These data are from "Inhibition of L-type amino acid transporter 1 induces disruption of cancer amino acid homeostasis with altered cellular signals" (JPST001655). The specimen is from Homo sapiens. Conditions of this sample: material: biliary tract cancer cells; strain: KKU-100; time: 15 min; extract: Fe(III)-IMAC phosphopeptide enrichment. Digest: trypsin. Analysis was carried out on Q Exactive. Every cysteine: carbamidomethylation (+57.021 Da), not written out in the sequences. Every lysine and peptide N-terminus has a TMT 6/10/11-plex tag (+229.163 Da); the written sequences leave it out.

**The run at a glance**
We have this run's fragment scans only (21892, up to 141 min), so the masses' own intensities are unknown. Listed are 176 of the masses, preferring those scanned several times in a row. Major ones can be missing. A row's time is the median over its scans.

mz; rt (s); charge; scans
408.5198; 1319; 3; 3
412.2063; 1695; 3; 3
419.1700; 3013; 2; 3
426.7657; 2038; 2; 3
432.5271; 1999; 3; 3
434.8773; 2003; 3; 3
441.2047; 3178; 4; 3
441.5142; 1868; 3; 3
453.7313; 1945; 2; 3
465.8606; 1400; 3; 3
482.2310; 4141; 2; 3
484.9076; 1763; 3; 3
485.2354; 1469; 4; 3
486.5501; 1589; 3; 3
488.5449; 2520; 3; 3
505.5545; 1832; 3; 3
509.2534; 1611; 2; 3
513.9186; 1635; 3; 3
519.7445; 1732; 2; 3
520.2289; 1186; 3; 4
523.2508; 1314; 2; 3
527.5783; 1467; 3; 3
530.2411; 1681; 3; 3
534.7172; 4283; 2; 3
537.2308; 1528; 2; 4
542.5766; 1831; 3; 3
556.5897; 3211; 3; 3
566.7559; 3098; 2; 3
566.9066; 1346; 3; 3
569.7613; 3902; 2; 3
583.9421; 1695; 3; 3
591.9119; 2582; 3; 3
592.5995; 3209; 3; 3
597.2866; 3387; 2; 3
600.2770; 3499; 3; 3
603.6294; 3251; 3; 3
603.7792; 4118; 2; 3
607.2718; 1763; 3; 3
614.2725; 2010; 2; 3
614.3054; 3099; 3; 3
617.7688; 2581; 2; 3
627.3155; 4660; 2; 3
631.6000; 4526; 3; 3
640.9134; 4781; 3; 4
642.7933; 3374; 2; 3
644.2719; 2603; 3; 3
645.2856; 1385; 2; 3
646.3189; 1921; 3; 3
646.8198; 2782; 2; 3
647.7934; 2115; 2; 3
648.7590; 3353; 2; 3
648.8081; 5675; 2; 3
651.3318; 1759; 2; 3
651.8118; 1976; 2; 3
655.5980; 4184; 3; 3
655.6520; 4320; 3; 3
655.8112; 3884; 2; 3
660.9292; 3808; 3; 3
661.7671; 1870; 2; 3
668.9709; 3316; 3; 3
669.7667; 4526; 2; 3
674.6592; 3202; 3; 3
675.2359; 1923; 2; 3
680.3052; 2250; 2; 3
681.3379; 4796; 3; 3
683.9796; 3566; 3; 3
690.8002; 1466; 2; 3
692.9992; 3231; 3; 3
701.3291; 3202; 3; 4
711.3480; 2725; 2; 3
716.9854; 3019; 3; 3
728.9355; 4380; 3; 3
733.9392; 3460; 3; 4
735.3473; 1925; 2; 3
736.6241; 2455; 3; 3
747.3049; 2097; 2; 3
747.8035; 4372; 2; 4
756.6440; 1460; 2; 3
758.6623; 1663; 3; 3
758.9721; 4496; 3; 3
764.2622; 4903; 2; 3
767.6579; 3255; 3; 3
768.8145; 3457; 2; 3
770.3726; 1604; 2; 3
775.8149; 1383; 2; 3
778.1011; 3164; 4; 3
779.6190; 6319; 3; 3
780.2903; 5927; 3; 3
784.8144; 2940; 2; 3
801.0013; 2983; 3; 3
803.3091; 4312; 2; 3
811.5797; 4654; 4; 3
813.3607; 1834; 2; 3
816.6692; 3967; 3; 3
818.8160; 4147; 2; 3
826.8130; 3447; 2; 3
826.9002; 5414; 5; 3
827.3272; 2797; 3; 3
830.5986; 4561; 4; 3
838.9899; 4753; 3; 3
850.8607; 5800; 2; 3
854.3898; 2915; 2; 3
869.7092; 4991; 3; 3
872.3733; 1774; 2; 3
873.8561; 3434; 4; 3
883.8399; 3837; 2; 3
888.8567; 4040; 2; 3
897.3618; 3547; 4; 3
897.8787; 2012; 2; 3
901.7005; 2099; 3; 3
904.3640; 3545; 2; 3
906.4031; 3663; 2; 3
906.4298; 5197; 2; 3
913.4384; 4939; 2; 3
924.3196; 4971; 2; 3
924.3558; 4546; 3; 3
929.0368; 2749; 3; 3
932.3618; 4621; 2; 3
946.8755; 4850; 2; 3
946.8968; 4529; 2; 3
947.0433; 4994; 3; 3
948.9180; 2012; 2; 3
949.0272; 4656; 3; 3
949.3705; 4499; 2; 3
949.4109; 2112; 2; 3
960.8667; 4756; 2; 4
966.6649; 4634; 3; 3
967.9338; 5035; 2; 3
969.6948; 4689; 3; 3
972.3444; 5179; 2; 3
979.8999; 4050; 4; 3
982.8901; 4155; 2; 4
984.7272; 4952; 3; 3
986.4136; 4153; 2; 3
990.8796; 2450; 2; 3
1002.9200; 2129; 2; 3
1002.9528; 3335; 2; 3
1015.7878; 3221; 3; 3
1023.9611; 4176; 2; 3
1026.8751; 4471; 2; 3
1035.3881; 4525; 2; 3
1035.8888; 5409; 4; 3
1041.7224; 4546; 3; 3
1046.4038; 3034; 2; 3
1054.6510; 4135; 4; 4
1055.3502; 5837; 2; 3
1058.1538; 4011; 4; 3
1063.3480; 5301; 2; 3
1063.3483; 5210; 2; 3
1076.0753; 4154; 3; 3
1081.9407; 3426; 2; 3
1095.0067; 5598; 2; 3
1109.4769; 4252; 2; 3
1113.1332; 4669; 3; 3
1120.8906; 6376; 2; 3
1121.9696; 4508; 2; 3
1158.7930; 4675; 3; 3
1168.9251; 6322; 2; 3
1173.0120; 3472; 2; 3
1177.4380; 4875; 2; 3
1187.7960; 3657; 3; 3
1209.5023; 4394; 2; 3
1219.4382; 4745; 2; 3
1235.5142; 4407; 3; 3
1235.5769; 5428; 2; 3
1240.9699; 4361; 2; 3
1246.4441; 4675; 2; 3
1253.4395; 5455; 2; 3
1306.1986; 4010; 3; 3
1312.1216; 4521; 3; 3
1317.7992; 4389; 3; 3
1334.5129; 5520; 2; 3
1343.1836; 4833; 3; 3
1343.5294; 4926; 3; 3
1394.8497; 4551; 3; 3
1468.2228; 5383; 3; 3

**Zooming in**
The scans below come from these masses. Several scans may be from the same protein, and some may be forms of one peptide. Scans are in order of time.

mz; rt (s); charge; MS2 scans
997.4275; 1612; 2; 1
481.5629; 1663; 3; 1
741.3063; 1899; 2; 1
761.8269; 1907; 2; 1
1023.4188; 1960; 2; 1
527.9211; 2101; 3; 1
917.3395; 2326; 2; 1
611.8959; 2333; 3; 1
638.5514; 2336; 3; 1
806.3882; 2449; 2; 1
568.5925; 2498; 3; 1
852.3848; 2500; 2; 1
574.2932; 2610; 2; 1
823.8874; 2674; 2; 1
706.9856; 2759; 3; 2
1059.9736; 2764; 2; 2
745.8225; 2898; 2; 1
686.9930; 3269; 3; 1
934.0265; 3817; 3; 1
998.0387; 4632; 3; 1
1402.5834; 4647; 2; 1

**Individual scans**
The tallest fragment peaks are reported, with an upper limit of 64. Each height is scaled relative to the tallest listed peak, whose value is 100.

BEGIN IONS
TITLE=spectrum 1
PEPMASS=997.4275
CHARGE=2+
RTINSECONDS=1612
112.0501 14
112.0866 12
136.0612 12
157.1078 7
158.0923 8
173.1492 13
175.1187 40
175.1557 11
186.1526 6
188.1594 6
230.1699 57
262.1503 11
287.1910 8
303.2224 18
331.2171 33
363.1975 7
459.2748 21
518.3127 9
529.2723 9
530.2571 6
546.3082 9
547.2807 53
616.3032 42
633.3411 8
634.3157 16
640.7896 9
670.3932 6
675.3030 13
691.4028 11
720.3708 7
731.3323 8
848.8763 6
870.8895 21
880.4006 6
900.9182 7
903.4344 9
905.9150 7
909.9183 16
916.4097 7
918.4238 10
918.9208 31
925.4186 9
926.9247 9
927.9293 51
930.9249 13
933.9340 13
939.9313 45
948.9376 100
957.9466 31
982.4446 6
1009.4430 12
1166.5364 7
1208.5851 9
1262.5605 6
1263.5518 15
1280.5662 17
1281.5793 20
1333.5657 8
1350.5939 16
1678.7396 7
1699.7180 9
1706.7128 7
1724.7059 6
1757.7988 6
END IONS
Putative peptide: TQSSSCERDS(ph)PSTSR
Chance of being right: 99%
What each peak is:
230.1699,tag ion
547.2807,y5
175.1187,y1
331.2171,b1
459.2748,b2
1281.5793,b9+i
303.2224,a1
1280.5662,b9
1263.5518,b9-NH3
675.3030,b10-H3PO4^2
1009.4430,b7
112.0866,imm(R-NH3)
262.1503,y2
640.7896,b9^2
546.3082,b3
518.3127,a3
731.3323,y7-H3PO4
633.3411,b4
158.0923,y1-NH3
363.1975,y3
720.3708,b5
157.1078,y1-H2O
880.4006,b6
1262.5605,b9-H2O
530.2571,y5-NH3

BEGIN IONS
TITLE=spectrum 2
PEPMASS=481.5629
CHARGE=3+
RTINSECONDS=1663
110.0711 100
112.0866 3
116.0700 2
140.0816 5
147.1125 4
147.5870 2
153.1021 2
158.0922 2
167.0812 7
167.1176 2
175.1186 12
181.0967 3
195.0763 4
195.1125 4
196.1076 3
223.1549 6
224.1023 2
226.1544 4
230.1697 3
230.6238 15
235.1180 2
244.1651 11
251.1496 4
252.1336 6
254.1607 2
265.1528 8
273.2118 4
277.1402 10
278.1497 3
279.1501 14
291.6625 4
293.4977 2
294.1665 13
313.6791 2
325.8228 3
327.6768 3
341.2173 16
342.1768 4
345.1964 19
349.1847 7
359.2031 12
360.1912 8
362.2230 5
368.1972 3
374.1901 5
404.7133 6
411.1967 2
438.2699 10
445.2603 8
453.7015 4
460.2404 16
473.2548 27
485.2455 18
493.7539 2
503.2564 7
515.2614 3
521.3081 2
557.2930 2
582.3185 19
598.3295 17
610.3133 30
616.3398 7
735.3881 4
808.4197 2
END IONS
Putative peptide: DQHHLGS(ph)PSR
Chance of being right: 99%
What each peak is:
110.0711,imm(H)
610.3133,b3
473.2548,b2
582.3185,a3
345.1964,b1
485.2455,y5-H3PO4
598.3295,y6-H3PO4
175.1186,y1
359.2031,y3
445.2603,a2
223.1549,int. HL-CO
374.1901,b4^2
251.1496,int. HL
735.3881,y7-H3PO4
342.1768,y3-NH3
112.0866,imm(R-NH3)
230.1697,tag ion
368.1972,y7-H3PO4^2
493.7539,b7-H3PO4^2
158.0922,y1-NH3

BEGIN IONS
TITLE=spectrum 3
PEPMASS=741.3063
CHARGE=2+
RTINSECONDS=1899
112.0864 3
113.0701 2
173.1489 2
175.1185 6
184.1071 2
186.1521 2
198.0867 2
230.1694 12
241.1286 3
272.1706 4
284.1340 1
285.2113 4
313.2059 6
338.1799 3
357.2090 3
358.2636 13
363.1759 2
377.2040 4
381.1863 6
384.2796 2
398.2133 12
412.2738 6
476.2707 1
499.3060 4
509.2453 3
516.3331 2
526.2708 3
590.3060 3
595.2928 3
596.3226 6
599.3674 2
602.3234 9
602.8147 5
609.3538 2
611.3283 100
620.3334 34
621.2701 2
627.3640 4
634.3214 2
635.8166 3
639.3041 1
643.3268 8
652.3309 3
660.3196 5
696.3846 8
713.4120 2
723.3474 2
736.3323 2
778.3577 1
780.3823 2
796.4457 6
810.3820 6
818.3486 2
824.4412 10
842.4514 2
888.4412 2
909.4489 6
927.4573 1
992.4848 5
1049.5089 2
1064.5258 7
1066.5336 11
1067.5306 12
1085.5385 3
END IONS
Putative peptide: M(ox)VS(ph)QSQPGS(ph)R
Chance of being right: 65%
Runners-up: M(ox)VSQS(ph)QPGS(ph)R, 25%
The doubt is over which residue is modified.
What each peak is, taking the likeliest candidate:
230.1694,tag ion
398.2133,y4-H3PO4
412.2738,b2-CH4SO
175.1185,y1
377.2040,b1
112.0864,imm(R-NH3)
526.2708,y5-H3PO4
888.4412,b6-H3PO4
476.2707,b2

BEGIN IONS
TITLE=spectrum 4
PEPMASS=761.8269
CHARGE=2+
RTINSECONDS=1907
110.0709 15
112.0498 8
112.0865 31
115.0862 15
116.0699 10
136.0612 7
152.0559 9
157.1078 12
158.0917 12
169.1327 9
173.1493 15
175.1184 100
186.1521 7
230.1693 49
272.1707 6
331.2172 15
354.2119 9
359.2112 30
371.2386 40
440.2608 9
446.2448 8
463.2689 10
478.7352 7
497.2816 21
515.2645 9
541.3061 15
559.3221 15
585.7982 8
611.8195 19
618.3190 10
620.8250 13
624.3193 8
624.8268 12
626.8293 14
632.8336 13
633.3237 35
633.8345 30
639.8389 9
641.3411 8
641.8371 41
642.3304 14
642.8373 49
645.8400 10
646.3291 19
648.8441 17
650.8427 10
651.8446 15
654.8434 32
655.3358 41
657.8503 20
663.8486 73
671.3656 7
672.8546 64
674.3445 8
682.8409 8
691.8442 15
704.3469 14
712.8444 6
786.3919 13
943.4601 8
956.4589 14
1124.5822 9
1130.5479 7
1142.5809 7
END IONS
Putative peptide: ESS(ph)RDTS(ph)PVR
Chance of being right: 85%
Runners-up: ES(ph)SRDTS(ph)PVR, 5%
The doubt is over which residue is modified.
What each peak is, taking the likeliest candidate:
175.1184,y1
230.1693,tag ion
371.2386,y3
112.0865,imm(R-NH3)
359.2112,b1
541.3061,y5-H3PO4
331.2172,a1
786.3919,b5-H3PO4
157.1078,y1-H2O
158.0917,y1-NH3
440.2608,y4-H3PO4
515.2645,b3-H3PO4
354.2119,y3-NH3
446.2448,b2
671.3656,b4-H3PO4
712.8444,prec-H3PO4^2

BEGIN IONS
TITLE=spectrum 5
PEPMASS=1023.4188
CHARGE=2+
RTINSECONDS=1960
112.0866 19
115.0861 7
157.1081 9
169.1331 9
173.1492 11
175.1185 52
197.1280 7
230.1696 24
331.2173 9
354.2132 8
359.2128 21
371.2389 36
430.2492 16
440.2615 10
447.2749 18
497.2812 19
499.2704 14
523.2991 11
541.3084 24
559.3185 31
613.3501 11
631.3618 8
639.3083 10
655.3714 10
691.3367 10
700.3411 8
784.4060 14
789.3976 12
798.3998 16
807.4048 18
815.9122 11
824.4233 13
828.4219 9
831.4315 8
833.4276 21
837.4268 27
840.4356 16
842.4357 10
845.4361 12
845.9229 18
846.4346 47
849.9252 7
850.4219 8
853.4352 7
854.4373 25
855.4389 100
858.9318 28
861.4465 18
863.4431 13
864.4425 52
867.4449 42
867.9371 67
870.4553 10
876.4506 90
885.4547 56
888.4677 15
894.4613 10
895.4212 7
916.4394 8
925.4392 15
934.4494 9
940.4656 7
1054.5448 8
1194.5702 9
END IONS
Putative peptide: EASRES(ph)S(ph)RDTS(ph)PVR
Chance of being right: 35%
Runners-up: EAS(ph)RES(ph)SRDTS(ph)PVR, 25%; EAS(ph)RESS(ph)RDTS(ph)PVR, 25%
The doubt is over which residue is modified.
What each peak is, taking the likeliest candidate:
175.1185,y1
371.2389,y3
541.3084,y5-H3PO4
230.1696,tag ion
359.2128,b1
112.0866,imm(R-NH3)
430.2492,b2
499.2704,b3-H2O
784.4060,b5-H2O
655.3714,b4-H2O
440.2615,y4-H3PO4
1194.5702,b8-H3PO4
157.1081,y1-H2O
331.2173,a1
354.2132,y3-NH3

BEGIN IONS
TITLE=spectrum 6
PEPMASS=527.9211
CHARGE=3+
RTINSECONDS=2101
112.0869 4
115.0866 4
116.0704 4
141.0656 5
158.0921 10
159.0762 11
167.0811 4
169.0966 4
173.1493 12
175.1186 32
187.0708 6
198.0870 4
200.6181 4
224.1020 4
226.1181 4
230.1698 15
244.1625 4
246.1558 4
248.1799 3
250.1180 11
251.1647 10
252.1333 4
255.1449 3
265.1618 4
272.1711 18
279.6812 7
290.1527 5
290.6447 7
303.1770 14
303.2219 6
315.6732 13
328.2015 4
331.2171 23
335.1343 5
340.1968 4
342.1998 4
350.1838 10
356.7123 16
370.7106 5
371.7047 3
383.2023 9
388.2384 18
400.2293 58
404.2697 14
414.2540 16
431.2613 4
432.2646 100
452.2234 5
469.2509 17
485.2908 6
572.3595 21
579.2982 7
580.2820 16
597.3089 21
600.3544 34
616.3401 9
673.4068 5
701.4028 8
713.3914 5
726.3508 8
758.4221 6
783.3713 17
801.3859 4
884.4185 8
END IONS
Putative peptide: TTPATGEQS(ph)PGAR
Chance of being right: 99%
What each peak is:
432.2646,b2
400.2293,y4
600.3544,b4
175.1186,y1
331.2171,b1
597.3089,y6-H3PO4
572.3595,a4
783.3713,y8-H3PO4
469.2509,y5-H3PO4
414.2540,b2-H2O
230.1698,tag ion
303.1770,y3
404.2697,a2
159.0762,int. TG
158.0921,y1-NH3
383.2023,y4-NH3
884.4185,y9-H3PO4
701.4028,b5
726.3508,y7-H3PO4
187.0708,int. GE
303.2219,a1
758.4221,b6
141.0656,int. TG-H2O
673.4068,a5
112.0869,imm(R-NH3)
246.1558,y2
226.1181,int. PGA
169.0966,int. PA
200.6181,y4^2

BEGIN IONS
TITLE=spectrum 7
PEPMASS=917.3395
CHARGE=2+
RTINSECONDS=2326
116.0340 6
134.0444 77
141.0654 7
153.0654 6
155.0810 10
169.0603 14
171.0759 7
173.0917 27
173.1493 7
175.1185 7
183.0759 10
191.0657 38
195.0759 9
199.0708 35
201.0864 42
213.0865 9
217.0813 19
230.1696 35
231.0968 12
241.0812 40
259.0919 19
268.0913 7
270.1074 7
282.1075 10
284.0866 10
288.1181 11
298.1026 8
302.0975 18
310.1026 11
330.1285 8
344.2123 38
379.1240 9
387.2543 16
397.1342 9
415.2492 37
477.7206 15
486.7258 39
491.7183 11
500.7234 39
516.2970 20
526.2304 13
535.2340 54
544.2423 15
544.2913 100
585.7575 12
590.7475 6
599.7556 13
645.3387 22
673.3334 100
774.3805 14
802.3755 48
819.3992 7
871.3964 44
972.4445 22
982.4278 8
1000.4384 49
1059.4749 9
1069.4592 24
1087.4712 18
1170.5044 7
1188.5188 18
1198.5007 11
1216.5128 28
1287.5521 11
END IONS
Putative peptide: NAEEES(ph)ESEAEEGD
Chance of being right: 98%
What each peak is:
673.3334,b4
544.2913,b3
134.0444,y1
1000.4384,b7-H3PO4
802.3755,b5
871.3964,b6-H3PO4
201.0864,int. AE
241.0812,int. EE-H2O
191.0657,y2
344.2123,b1
415.2492,b2
199.0708,int. ES-H2O
230.1696,tag ion
1216.5128,b9-H3PO4
173.0917,int. AE-CO
645.3387,a4
516.2970,a3
259.0919,int. EE
217.0813,int. ES
302.0975,y3-H2O
1087.4712,b8-H3PO4
387.2543,a2
774.3805,a5
231.0968,int. EE-CO
1287.5521,b10-H3PO4
288.1181,int. SEA
183.0759,int. AE-H2O
330.1285,int. AEE
270.1074,int. SEA-H2O
116.0340,y1-H2O

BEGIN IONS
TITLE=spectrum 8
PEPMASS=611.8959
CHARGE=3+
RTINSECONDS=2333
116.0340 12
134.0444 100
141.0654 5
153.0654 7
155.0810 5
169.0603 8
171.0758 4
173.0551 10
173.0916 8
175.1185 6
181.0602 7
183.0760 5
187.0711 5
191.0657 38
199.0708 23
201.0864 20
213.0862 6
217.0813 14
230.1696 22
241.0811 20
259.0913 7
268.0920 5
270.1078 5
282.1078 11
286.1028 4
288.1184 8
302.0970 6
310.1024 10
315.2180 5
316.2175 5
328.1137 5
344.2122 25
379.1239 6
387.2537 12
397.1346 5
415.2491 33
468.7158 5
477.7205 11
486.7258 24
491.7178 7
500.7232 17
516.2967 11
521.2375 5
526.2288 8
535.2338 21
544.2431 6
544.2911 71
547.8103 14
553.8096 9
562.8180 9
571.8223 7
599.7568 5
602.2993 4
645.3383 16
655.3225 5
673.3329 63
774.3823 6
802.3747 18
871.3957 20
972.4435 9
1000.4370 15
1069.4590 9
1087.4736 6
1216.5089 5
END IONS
The same neutral mass as scan 7, in a different charge state and at about the same time. The peaks in common include scan 7's b1, b2, b3, b4, b5, y1 and y2.
Putative peptide: NAEEES(ph)ESEAEEGD
Chance of being right: 98%
What each peak is:
134.0444,y1
544.2911,b3
673.3329,b4
191.0657,y2
415.2491,b2
344.2122,b1
199.0708,int. ES-H2O
230.1696,tag ion
241.0811,int. EE-H2O
201.0864,int. AE
871.3957,b6-H3PO4
802.3747,b5
645.3383,a4
1000.4370,b7-H3PO4
217.0813,int. ES
116.0340,y1-H2O
387.2537,a2
516.2967,a3
173.0551,y2-H2O
288.1184,int. SEA
173.0916,int. AE-CO
169.0603,int. EG-H2O
259.0913,int. EE
774.3823,a5
1087.4736,b8-H3PO4
302.0970,y3-H2O
655.3225,b4-H2O
316.2175,a1
183.0760,int. AE-H2O
187.0711,int. EG
270.1078,int. SEA-H2O
1216.5089,b9-H3PO4

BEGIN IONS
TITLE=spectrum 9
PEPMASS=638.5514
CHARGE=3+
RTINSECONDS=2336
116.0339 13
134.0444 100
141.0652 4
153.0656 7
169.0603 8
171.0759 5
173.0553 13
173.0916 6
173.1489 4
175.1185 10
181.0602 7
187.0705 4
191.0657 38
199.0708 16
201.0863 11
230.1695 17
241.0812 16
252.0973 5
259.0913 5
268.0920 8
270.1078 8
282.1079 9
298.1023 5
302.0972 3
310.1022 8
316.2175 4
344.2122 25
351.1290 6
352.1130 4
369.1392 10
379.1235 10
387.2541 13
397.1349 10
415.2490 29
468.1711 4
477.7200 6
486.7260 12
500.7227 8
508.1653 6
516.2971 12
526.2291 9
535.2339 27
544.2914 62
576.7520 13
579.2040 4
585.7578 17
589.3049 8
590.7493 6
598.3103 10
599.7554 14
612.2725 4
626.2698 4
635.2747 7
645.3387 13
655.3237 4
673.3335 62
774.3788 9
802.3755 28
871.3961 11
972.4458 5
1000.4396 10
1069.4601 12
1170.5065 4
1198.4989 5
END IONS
Relative to scan 8, the neutral mass is about 79.97 Da heavier. Recurring here: scan 8's b1, b2, b3, b4, b5, y1 and y2.
Putative peptide: NAEEES(ph)ES(ph)EAEEGD
Chance of being right: 99%
What each peak is:
134.0444,y1
673.3335,b4
544.2914,b3
191.0657,y2
415.2490,b2
802.3755,b5
344.2122,b1
230.1695,tag ion
241.0812,int. EE-H2O
116.0339,y1-H2O
645.3387,a4
173.0553,y2-H2O
387.2541,a2
516.2971,a3
871.3961,b6-H3PO4
201.0863,int. AE
1000.4396,b7-H3PO4
774.3788,a5
169.0603,int. EG-H2O
173.0916,int. AE-CO
259.0913,int. EE
187.0705,int. EG
316.2175,a1
655.3237,b4-H2O
302.0972,y3-H2O

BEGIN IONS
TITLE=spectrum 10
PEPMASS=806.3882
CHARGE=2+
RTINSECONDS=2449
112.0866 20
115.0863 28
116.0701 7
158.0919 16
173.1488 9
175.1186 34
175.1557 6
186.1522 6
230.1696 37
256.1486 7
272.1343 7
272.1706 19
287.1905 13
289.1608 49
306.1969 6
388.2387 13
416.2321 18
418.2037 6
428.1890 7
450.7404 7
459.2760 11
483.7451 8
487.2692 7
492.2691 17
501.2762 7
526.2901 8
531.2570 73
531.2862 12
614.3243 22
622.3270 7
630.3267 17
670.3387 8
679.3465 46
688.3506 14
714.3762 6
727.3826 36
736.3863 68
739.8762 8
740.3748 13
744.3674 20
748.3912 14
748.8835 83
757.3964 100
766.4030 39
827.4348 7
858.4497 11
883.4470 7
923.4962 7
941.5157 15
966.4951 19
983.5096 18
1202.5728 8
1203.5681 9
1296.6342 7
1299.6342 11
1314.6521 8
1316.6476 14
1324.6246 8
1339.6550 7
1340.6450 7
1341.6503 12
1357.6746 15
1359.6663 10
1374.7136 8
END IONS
Putative peptide: GEDVNRT(ph)LEGGR
Chance of being right: 99%
What each peak is:
757.3964,prec-H3PO4^2
531.2570,b3
289.1608,y3
230.1696,tag ion
175.1186,y1
614.3243,y6-H3PO4
112.0866,imm(R-NH3)
744.3674,b5
983.5096,b7-H3PO4
416.2321,b2
630.3267,b4
492.2691,y9-H3PO4^2
158.0919,y1-NH3
287.1905,b1
388.2387,a2
531.2862,y5
670.3387,b11-H3PO4^2
883.4470,b6-NH3
272.1343,y3-NH3
450.7404,b6^2
418.2037,y4

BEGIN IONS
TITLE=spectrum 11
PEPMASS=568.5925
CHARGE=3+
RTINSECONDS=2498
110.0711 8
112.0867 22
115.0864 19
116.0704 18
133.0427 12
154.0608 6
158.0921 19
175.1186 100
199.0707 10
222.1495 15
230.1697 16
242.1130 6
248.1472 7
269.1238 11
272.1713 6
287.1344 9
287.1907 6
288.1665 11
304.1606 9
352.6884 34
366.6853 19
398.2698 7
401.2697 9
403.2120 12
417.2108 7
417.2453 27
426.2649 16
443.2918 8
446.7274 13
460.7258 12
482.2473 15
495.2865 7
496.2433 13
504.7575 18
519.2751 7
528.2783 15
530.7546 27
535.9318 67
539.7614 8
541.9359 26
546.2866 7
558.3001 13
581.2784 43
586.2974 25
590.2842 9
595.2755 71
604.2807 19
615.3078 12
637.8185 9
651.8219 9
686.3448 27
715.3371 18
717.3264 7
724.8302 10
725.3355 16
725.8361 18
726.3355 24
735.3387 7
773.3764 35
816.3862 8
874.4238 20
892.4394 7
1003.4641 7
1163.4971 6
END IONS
Putative peptide: GRCETSAS(ph)ELER
Chance of being right: 99%
What each peak is:
175.1186,y1
595.2755,b9-H3PO4^2
535.9318,prec-H3PO4^3
773.3764,y7-H3PO4
686.3448,y6-H3PO4
417.2453,y3
530.7546,b8-H3PO4^2
586.2974,b3-NH3
112.0867,imm(R-NH3)
874.4238,y8-H3PO4
158.0921,y1-NH3
366.6853,b4^2
715.3371,b4-NH3
230.1697,tag ion
426.2649,b2-NH3
528.2783,y4-H2O
222.1495,b2^2
496.2433,b7^2
460.7258,b6^2
615.3078,y5-H3PO4
133.0427,imm(C(cam))
304.1606,y2
651.8219,b10-H3PO4^2
287.1344,y2-NH3
816.3862,b5-NH3
443.2918,b2
546.2866,y4
1003.4641,y9-H3PO4
417.2108,b5^2
1163.4971,y10-H3PO4
287.1907,b1

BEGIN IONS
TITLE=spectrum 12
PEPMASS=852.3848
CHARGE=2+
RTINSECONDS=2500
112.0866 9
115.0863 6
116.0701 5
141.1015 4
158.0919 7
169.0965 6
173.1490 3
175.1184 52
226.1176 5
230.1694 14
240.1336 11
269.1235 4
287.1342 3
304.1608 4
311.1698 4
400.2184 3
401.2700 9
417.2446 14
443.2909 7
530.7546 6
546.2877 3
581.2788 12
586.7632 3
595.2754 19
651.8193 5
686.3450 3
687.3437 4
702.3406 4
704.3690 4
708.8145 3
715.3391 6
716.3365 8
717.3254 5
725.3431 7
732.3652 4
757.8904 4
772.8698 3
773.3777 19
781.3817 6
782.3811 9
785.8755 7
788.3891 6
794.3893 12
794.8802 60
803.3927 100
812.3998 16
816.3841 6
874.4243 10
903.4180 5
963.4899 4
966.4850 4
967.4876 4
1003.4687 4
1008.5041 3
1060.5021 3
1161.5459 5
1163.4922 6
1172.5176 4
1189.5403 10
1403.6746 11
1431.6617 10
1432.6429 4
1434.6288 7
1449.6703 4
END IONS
Same neutral mass as scan 11, in a different charge state and at about the same time. Recurring here: that scan's b2, y1, y2, y3 and y4.
Putative peptide: GRCETSAS(ph)ELER
Chance of being right: 90%
Runners-up: GRCETS(ph)ASELER, 10%
The doubt is over which residue is modified.
What each peak is, taking the likeliest candidate:
803.3927,prec-H3PO4^2
175.1184,y1
773.3777,y7-H3PO4
595.2754,b9-H3PO4^2
417.2446,y3
230.1694,tag ion
1189.5403,b9-H3PO4
874.4243,y8-H3PO4
1431.6617,b11-H3PO4
112.0866,imm(R-NH3)
716.3365,b11-H3PO4^2
158.0919,y1-NH3
443.2909,b2
1163.4922,y10-H3PO4
715.3391,b4-NH3
530.7546,b8-H3PO4^2
816.3841,b5-NH3
651.8193,b10-H3PO4^2
903.4180,b6-NH3
304.1608,y2
704.3690,a4
732.3652,b4
1003.4687,y9-H3PO4
1060.5021,b8-H3PO4
686.3450,y6-H3PO4
287.1342,y2-NH3
546.2877,y4
400.2184,y3-NH3

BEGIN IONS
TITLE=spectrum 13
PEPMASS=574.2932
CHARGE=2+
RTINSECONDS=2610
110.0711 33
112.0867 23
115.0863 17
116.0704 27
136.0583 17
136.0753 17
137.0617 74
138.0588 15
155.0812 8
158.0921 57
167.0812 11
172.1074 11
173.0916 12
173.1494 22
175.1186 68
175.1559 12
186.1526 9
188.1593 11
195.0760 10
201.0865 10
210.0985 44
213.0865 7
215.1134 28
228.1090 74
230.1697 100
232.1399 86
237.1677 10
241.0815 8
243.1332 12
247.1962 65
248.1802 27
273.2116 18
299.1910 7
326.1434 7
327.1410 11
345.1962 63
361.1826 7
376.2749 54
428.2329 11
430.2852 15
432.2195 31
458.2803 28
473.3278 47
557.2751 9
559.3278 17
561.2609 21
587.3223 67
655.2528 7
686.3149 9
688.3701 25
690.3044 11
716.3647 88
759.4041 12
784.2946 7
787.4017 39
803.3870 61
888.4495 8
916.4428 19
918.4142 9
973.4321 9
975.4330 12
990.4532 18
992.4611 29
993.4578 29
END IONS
Putative peptide: DLEEAEGR
Chance of being right: 99%
What each peak is:
230.1697,tag ion
716.3647,b4
232.1399,y2
175.1186,y1
587.3223,b3
345.1962,b1
803.3870,y7
158.0921,y1-NH3
787.4017,b5
432.2195,y4
215.1134,y2-NH3
458.2803,b2
688.3701,a4
112.0867,imm(R-NH3)
561.2609,y5
916.4428,b6
559.3278,a3
430.2852,a2
173.0916,int. EA-CO
759.4041,a5
243.1332,int. LE
690.3044,y6
201.0865,int. EA
888.4495,a6
361.1826,y3

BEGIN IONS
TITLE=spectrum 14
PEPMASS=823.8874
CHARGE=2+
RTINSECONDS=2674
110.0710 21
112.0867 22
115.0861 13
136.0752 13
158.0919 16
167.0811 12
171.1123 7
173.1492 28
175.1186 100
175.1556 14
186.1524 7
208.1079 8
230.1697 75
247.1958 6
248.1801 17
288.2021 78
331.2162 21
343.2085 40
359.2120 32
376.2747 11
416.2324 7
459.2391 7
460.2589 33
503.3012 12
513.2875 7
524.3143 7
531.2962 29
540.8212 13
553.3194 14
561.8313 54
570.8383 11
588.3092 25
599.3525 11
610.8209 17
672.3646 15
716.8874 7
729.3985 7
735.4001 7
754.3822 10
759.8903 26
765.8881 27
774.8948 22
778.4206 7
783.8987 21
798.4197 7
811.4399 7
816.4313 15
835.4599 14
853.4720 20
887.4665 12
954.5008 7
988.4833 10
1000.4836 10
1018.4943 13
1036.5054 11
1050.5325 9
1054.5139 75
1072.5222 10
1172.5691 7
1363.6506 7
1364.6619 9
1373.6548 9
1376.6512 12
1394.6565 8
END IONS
Putative peptide: ETAPTSAYSS(ph)PAR
Chance of being right: 90%
Runners-up: ETAPTSAYS(ph)SPAR, 10%
The doubt is over which residue is modified.
What each peak is, taking the likeliest candidate:
175.1186,y1
230.1697,tag ion
343.2085,y3
460.2589,b2
359.2120,b1
531.2962,b3
774.8948,prec-H3PO4^2
112.0867,imm(R-NH3)
331.2162,a1
158.0919,y1-NH3
816.4313,b6
1018.4943,y10-H3PO4
136.0752,imm(Y)
503.3012,a3
887.4665,b7
1050.5325,b8
729.3985,b5
513.2875,b3-H2O
798.4197,b6-H2O

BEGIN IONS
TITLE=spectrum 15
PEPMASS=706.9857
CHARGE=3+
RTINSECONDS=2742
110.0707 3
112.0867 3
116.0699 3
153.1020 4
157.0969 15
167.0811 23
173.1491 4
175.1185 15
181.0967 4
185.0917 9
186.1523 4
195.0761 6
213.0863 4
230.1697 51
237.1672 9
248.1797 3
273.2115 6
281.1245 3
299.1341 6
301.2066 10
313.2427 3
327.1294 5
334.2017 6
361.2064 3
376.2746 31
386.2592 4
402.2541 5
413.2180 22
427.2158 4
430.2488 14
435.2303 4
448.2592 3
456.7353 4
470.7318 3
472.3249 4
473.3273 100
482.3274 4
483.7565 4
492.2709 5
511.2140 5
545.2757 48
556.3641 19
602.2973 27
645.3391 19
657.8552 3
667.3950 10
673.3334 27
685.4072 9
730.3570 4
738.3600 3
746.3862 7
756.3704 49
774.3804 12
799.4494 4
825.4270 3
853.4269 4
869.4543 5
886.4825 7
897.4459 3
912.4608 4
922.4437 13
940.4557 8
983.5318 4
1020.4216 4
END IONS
Putative peptide: AEDGAT(ph)PSPSNET(ph)PK
Chance of being right: 70%
Runners-up: AEDGATPS(ph)PSNET(ph)PK, 30%
The doubt is over which residue is modified.
What each peak is, taking the likeliest candidate:
473.3273,y2
230.1697,tag ion
756.3704,b6-H3PO4
545.2757,b3
376.2746,y1
602.2973,b4
673.3334,b5
167.0811,int. PS-H2O
556.3641,y3-H3PO4
645.3391,a5
157.0969,int. PS-CO
430.2488,b2
301.2066,b1
185.0917,int. PS
685.4072,y4-H3PO4
237.1672,y2^2
940.4557,b8-H3PO4
886.4825,y6-H3PO4
273.2115,a1
299.1341,int. PSN
492.2709,y7-H3PO4^2
402.2541,a2
983.5318,y7-H3PO4
799.4494,y5-H3PO4
853.4269,b7-H3PO4
1020.4216,b8-H2O
281.1245,int. PSN-H2O

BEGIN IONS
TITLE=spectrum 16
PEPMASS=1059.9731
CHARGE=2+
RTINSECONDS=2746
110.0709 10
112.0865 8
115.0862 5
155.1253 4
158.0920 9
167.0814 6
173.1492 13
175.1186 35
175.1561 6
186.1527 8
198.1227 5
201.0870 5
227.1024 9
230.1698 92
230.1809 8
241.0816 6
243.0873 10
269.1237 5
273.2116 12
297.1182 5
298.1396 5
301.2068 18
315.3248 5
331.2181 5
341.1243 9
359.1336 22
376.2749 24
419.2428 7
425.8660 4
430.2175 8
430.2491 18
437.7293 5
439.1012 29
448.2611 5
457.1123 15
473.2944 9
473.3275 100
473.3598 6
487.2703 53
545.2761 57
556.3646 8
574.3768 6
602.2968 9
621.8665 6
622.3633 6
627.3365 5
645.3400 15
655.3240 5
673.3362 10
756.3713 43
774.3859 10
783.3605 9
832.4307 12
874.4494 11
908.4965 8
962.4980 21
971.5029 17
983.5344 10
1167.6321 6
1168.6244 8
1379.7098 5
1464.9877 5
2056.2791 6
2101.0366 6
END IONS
Putative peptide: AEDGAT(ph)PS(ph)PSNETPK
Chance of being right: 35%
Runners-up: AEDGAT(ph)PSPS(ph)NETPK, 30%; AEDGAT(ph)PSPSNET(ph)PK, 15%; AEDGATPS(ph)PS(ph)NETPK, 10%
The doubt is over which residue is modified.
What each peak is, taking the likeliest candidate:
473.3275,y2
230.1698,tag ion
545.2761,b3
756.3713,b6-H3PO4
376.2749,y1
301.2068,b1
430.2491,b2
645.3400,a5
273.2116,a1
673.3362,b5
983.5344,y7-H2O
602.2968,b4
556.3646,y3-H2O
574.3768,y3
655.3240,b5-H2O

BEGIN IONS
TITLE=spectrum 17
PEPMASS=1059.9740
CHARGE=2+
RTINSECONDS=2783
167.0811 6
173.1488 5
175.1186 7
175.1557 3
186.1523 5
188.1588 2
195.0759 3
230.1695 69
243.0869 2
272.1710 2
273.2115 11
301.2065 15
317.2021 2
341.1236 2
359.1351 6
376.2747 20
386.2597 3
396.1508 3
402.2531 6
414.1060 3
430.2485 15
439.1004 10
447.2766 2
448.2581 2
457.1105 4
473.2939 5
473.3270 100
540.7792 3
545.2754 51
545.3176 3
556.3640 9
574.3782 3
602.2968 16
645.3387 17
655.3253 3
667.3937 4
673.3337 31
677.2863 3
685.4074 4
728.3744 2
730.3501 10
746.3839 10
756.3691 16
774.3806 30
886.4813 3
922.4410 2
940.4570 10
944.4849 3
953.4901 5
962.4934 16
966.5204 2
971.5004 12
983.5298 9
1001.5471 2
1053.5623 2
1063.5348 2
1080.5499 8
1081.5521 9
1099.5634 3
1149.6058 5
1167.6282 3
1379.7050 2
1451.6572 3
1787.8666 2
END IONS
Putative peptide: AEDGATPS(ph)PSNET(ph)PK
Chance of being right: 50%
Runners-up: AEDGATPS(ph)PS(ph)NETPK, 30%; AEDGAT(ph)PSPSNET(ph)PK, 10%; AEDGAT(ph)PSPS(ph)NETPK, 5%
The doubt is over which residue is modified.
What each peak is, taking the likeliest candidate:
473.3270,y2
230.1695,tag ion
545.2754,b3
673.3337,b5
774.3806,b6
376.2747,y1
645.3387,a5
602.2968,b4
756.3691,b6-H2O
301.2065,b1
430.2485,b2
273.2115,a1
746.3839,a6
940.4570,b8-H3PO4
983.5298,y7-H3PO4
556.3640,y3-H3PO4
402.2531,a2
685.4074,y4-H3PO4
655.3253,b5-H2O
886.4813,y6-H3PO4

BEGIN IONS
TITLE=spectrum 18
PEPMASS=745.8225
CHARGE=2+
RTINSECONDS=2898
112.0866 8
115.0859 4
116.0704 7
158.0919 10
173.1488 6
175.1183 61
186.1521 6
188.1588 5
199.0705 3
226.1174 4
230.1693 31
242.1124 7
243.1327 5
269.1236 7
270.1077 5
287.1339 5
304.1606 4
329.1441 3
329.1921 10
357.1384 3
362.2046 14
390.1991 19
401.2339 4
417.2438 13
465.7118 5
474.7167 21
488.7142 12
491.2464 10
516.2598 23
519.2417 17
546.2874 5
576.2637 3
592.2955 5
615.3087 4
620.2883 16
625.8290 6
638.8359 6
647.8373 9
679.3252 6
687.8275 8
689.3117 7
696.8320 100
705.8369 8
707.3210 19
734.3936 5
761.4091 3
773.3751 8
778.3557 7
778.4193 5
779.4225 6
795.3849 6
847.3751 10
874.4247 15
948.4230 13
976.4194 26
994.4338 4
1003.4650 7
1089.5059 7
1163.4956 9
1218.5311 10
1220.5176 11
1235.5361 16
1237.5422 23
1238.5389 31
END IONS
Compared with scan 12, the neutral mass is about 213.12 Da lighter. Shared peaks include scan 12's y1, y2, y3 and y4. Moved by the same mass: scan 12's b4 to 519.2417 (b2 here).
Putative peptide: CETSAS(ph)ELER
Chance of being right: 99%
What each peak is:
696.8320,prec-H3PO4^2
175.1183,y1
230.1693,tag ion
976.4194,b7-H3PO4
390.1991,b1
707.3210,b4
519.2417,b2
620.2883,b3
874.4247,y8-H3PO4
362.2046,a1
417.2438,y3
158.0919,y1-NH3
491.2464,a2
847.3751,b6-H3PO4
112.0866,imm(R-NH3)
773.3751,y7-H3PO4
1089.5059,b8-H3PO4
778.3557,b5
689.3117,b4-H2O
1003.4650,y9-H3PO4
679.3252,a4
546.2874,y4
243.1327,int. EL
287.1339,y2-NH3
592.2955,a3
615.3087,y5-H3PO4
304.1606,y2

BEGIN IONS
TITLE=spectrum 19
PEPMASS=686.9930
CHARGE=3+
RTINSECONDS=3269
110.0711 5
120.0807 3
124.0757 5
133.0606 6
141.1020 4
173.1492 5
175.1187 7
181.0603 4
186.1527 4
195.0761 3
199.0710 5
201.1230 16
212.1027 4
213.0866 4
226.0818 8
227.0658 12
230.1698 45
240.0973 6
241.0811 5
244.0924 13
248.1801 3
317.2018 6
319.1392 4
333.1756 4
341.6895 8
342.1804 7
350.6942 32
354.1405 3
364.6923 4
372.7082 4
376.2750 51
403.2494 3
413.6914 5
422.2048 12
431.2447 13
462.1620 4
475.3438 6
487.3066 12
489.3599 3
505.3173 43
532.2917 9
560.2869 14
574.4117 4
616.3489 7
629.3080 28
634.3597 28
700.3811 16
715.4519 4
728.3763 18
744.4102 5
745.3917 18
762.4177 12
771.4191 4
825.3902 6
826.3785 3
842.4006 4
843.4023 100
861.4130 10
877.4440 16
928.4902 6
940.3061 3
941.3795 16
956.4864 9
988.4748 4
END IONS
Putative peptide: SNES(ph)VDIQDQEEK
Chance of being right: 99%
What each peak is:
843.4023,b6-H3PO4
376.2750,y1
230.1698,tag ion
505.3173,y2
634.3597,y3
629.3080,b4-H3PO4
728.3763,b5-H3PO4
745.3917,y4-NH3
877.4440,y5
941.3795,b6
560.2869,b3
431.2447,b2
244.0924,int. NE
487.3066,y2-H2O
762.4177,y4
532.2917,a3
956.4864,b7-H3PO4
226.0818,int. NE-H2O
616.3489,y3-H2O
317.2018,b1
744.4102,y4-H2O
372.7082,y4-H2O^2
988.4748,y6-NH3
403.2494,a2

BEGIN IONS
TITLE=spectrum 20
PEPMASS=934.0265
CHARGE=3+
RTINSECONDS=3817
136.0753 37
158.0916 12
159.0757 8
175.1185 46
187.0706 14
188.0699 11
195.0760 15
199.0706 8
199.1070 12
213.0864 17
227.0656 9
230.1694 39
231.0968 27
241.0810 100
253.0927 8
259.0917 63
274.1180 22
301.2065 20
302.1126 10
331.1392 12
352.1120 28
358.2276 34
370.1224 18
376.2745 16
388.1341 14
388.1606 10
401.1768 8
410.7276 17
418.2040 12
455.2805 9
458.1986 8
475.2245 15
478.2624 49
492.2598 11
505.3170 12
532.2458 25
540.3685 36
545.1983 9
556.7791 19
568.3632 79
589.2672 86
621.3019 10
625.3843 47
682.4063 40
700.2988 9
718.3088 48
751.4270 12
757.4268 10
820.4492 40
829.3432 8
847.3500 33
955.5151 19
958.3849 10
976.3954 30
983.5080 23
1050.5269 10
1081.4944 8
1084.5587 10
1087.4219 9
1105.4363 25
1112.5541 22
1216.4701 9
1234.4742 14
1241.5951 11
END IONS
Putative peptide: AGPLGGS(ph)S(ph)YEEEEEEEEGGGGGER
Chance of being right: 65%
Runners-up: AGPLGGS(ph)SY(ph)EEEEEEEEGGGGGER, 20%; AGPLGGSS(ph)Y(ph)EEEEEEEEGGGGGER, 15%
The doubt is over which residue is modified.
What each peak is, taking the likeliest candidate:
241.0810,int. EE-H2O
589.2672,y7
568.3632,b4
259.0917,int. EE
718.3088,y8
625.3843,b5
175.1185,y1
682.4063,b6
230.1694,tag ion
136.0753,imm(Y)
540.3685,a4
358.2276,b2
847.3500,y9
976.3954,y10
231.0968,int. EE-CO
1105.4363,y11
532.2458,y6
301.2065,b1
370.1224,int. EEE-H2O
475.2245,y5
1234.4742,y12
187.0706,int. EG
388.1341,int. EEE
158.0916,y1-NH3
751.4270,b7-H3PO4
418.2040,y4
958.3849,y10-H2O
1087.4219,y11-H2O
700.2988,y8-H2O
455.2805,b3
1216.4701,y12-H2O
1081.4944,b9-H3PO4
829.3432,y9-H2O
159.0757,int. EG-CO
401.1768,y4-NH3
458.1986,y5-NH3

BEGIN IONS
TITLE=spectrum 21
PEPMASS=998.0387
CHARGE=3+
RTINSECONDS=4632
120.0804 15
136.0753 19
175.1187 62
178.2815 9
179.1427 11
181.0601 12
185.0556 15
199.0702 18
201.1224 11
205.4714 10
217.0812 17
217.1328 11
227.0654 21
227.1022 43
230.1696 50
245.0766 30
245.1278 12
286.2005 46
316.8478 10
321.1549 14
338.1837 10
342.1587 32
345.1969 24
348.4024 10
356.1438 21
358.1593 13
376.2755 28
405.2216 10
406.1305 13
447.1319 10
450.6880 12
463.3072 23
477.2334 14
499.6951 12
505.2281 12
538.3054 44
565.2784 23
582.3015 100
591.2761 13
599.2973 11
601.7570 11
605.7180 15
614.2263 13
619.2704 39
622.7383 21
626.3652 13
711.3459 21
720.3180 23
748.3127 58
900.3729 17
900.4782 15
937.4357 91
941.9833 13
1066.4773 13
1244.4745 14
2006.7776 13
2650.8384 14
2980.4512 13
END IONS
Putative peptide: DCNES(ph)T(ph)DNDELEDEPEEPFYR
Chance of being right: 99%
What each peak is:
582.3015,y4
937.4357,y7
175.1187,y1
748.3127,b4
230.1696,tag ion
227.1022,int. EP
619.2704,b3
245.0766,int. DE
345.1969,b1
720.3180,a4
565.2784,y4-NH3
356.1438,int. EPE
711.3459,y5
227.0654,int. DE-H2O
136.0753,imm(Y)
217.0812,int. DE-CO
120.0804,imm(F)
477.2334,a2
321.1549,y2-NH3
1066.4773,y8
591.2761,a3
358.1593,int. DEL
505.2281,b2
245.1278,int. PF
217.1328,int. PF-CO
338.1837,y2

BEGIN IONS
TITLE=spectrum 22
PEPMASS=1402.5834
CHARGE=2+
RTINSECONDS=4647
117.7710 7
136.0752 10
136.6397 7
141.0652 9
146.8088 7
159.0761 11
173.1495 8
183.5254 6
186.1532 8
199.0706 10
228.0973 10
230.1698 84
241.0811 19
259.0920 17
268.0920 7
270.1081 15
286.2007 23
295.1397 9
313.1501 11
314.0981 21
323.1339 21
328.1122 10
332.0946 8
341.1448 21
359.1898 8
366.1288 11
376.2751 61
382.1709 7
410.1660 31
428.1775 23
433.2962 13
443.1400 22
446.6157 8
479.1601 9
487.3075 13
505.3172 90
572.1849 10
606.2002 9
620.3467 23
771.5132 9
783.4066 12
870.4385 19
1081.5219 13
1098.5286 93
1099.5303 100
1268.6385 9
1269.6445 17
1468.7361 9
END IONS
Putative peptide: no peptide assigned

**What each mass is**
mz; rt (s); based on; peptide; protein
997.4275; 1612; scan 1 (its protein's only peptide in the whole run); TQSSSCERDS(ph)PSTSR; CASK (rests on one peptide)
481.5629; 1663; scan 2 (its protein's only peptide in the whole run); DQHHLGS(ph)PSR; BRD9 (rests on one peptide)
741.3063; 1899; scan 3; M(ox)VS(ph)QSQPGS(ph)R (site uncertain); CLASP2
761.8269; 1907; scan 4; ESS(ph)RDTS(ph)PVR (site uncertain); CLASP2
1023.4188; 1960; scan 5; EASRES(ph)S(ph)RDTS(ph)PVR (site uncertain); CLASP2
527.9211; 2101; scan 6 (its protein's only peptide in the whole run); TTPATGEQS(ph)PGAR; WWP2 (rests on one peptide)
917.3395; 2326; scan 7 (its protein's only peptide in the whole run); NAEEES(ph)ESEAEEGD; BZW1 (rests on one peptide)
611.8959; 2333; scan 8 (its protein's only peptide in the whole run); NAEEES(ph)ESEAEEGD; BZW1 (rests on one peptide)
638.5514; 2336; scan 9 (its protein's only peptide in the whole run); NAEEES(ph)ES(ph)EAEEGD; BZW1 (rests on one peptide)
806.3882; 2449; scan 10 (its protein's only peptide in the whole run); GEDVNRT(ph)LEGGR; MTPN (rests on one peptide)
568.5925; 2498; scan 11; GRCETSAS(ph)ELER; SLC19A1
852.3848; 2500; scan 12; GRCETSAS(ph)ELER (site uncertain); SLC19A1
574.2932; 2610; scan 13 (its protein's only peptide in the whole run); DLEEAEGR; ALDH18A1 (rests on one peptide)
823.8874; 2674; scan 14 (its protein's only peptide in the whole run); ETAPTSAYSS(ph)PAR (site uncertain); HSPA12A (rests on one peptide)
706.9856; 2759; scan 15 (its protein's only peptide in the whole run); AEDGAT(ph)PSPSNET(ph)PK (site uncertain); MARCKS (rests on one peptide)
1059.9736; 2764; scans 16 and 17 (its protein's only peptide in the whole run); AEDGATPS(ph)PSNET(ph)PK (site uncertain); MARCKS (rests on one peptide)
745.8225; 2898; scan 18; CETSAS(ph)ELER; SLC19A1
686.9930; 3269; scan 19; SNES(ph)VDIQDQEEK; RIF1
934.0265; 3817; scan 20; AGPLGGS(ph)S(ph)YEEEEEEEEGGGGGER (site uncertain); NECTIN1
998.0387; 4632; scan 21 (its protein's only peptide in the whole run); DCNES(ph)T(ph)DNDELEDEPEEPFYR; ZBTB1 (rests on one peptide)
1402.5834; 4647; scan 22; unassigned; -

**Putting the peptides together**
- Scans 3, 4 and 5: 3 peptides of CLIP-associating protein 2 (CLASP2, O75122). These scans cover residues 451-460 and 531-544 of its 1294 residues.
- Scans 11, 12 and 18: 2 peptides of Reduced folate transporter (SLC19A1, P41440). These scans cover residues 218-229 of its 591 residues.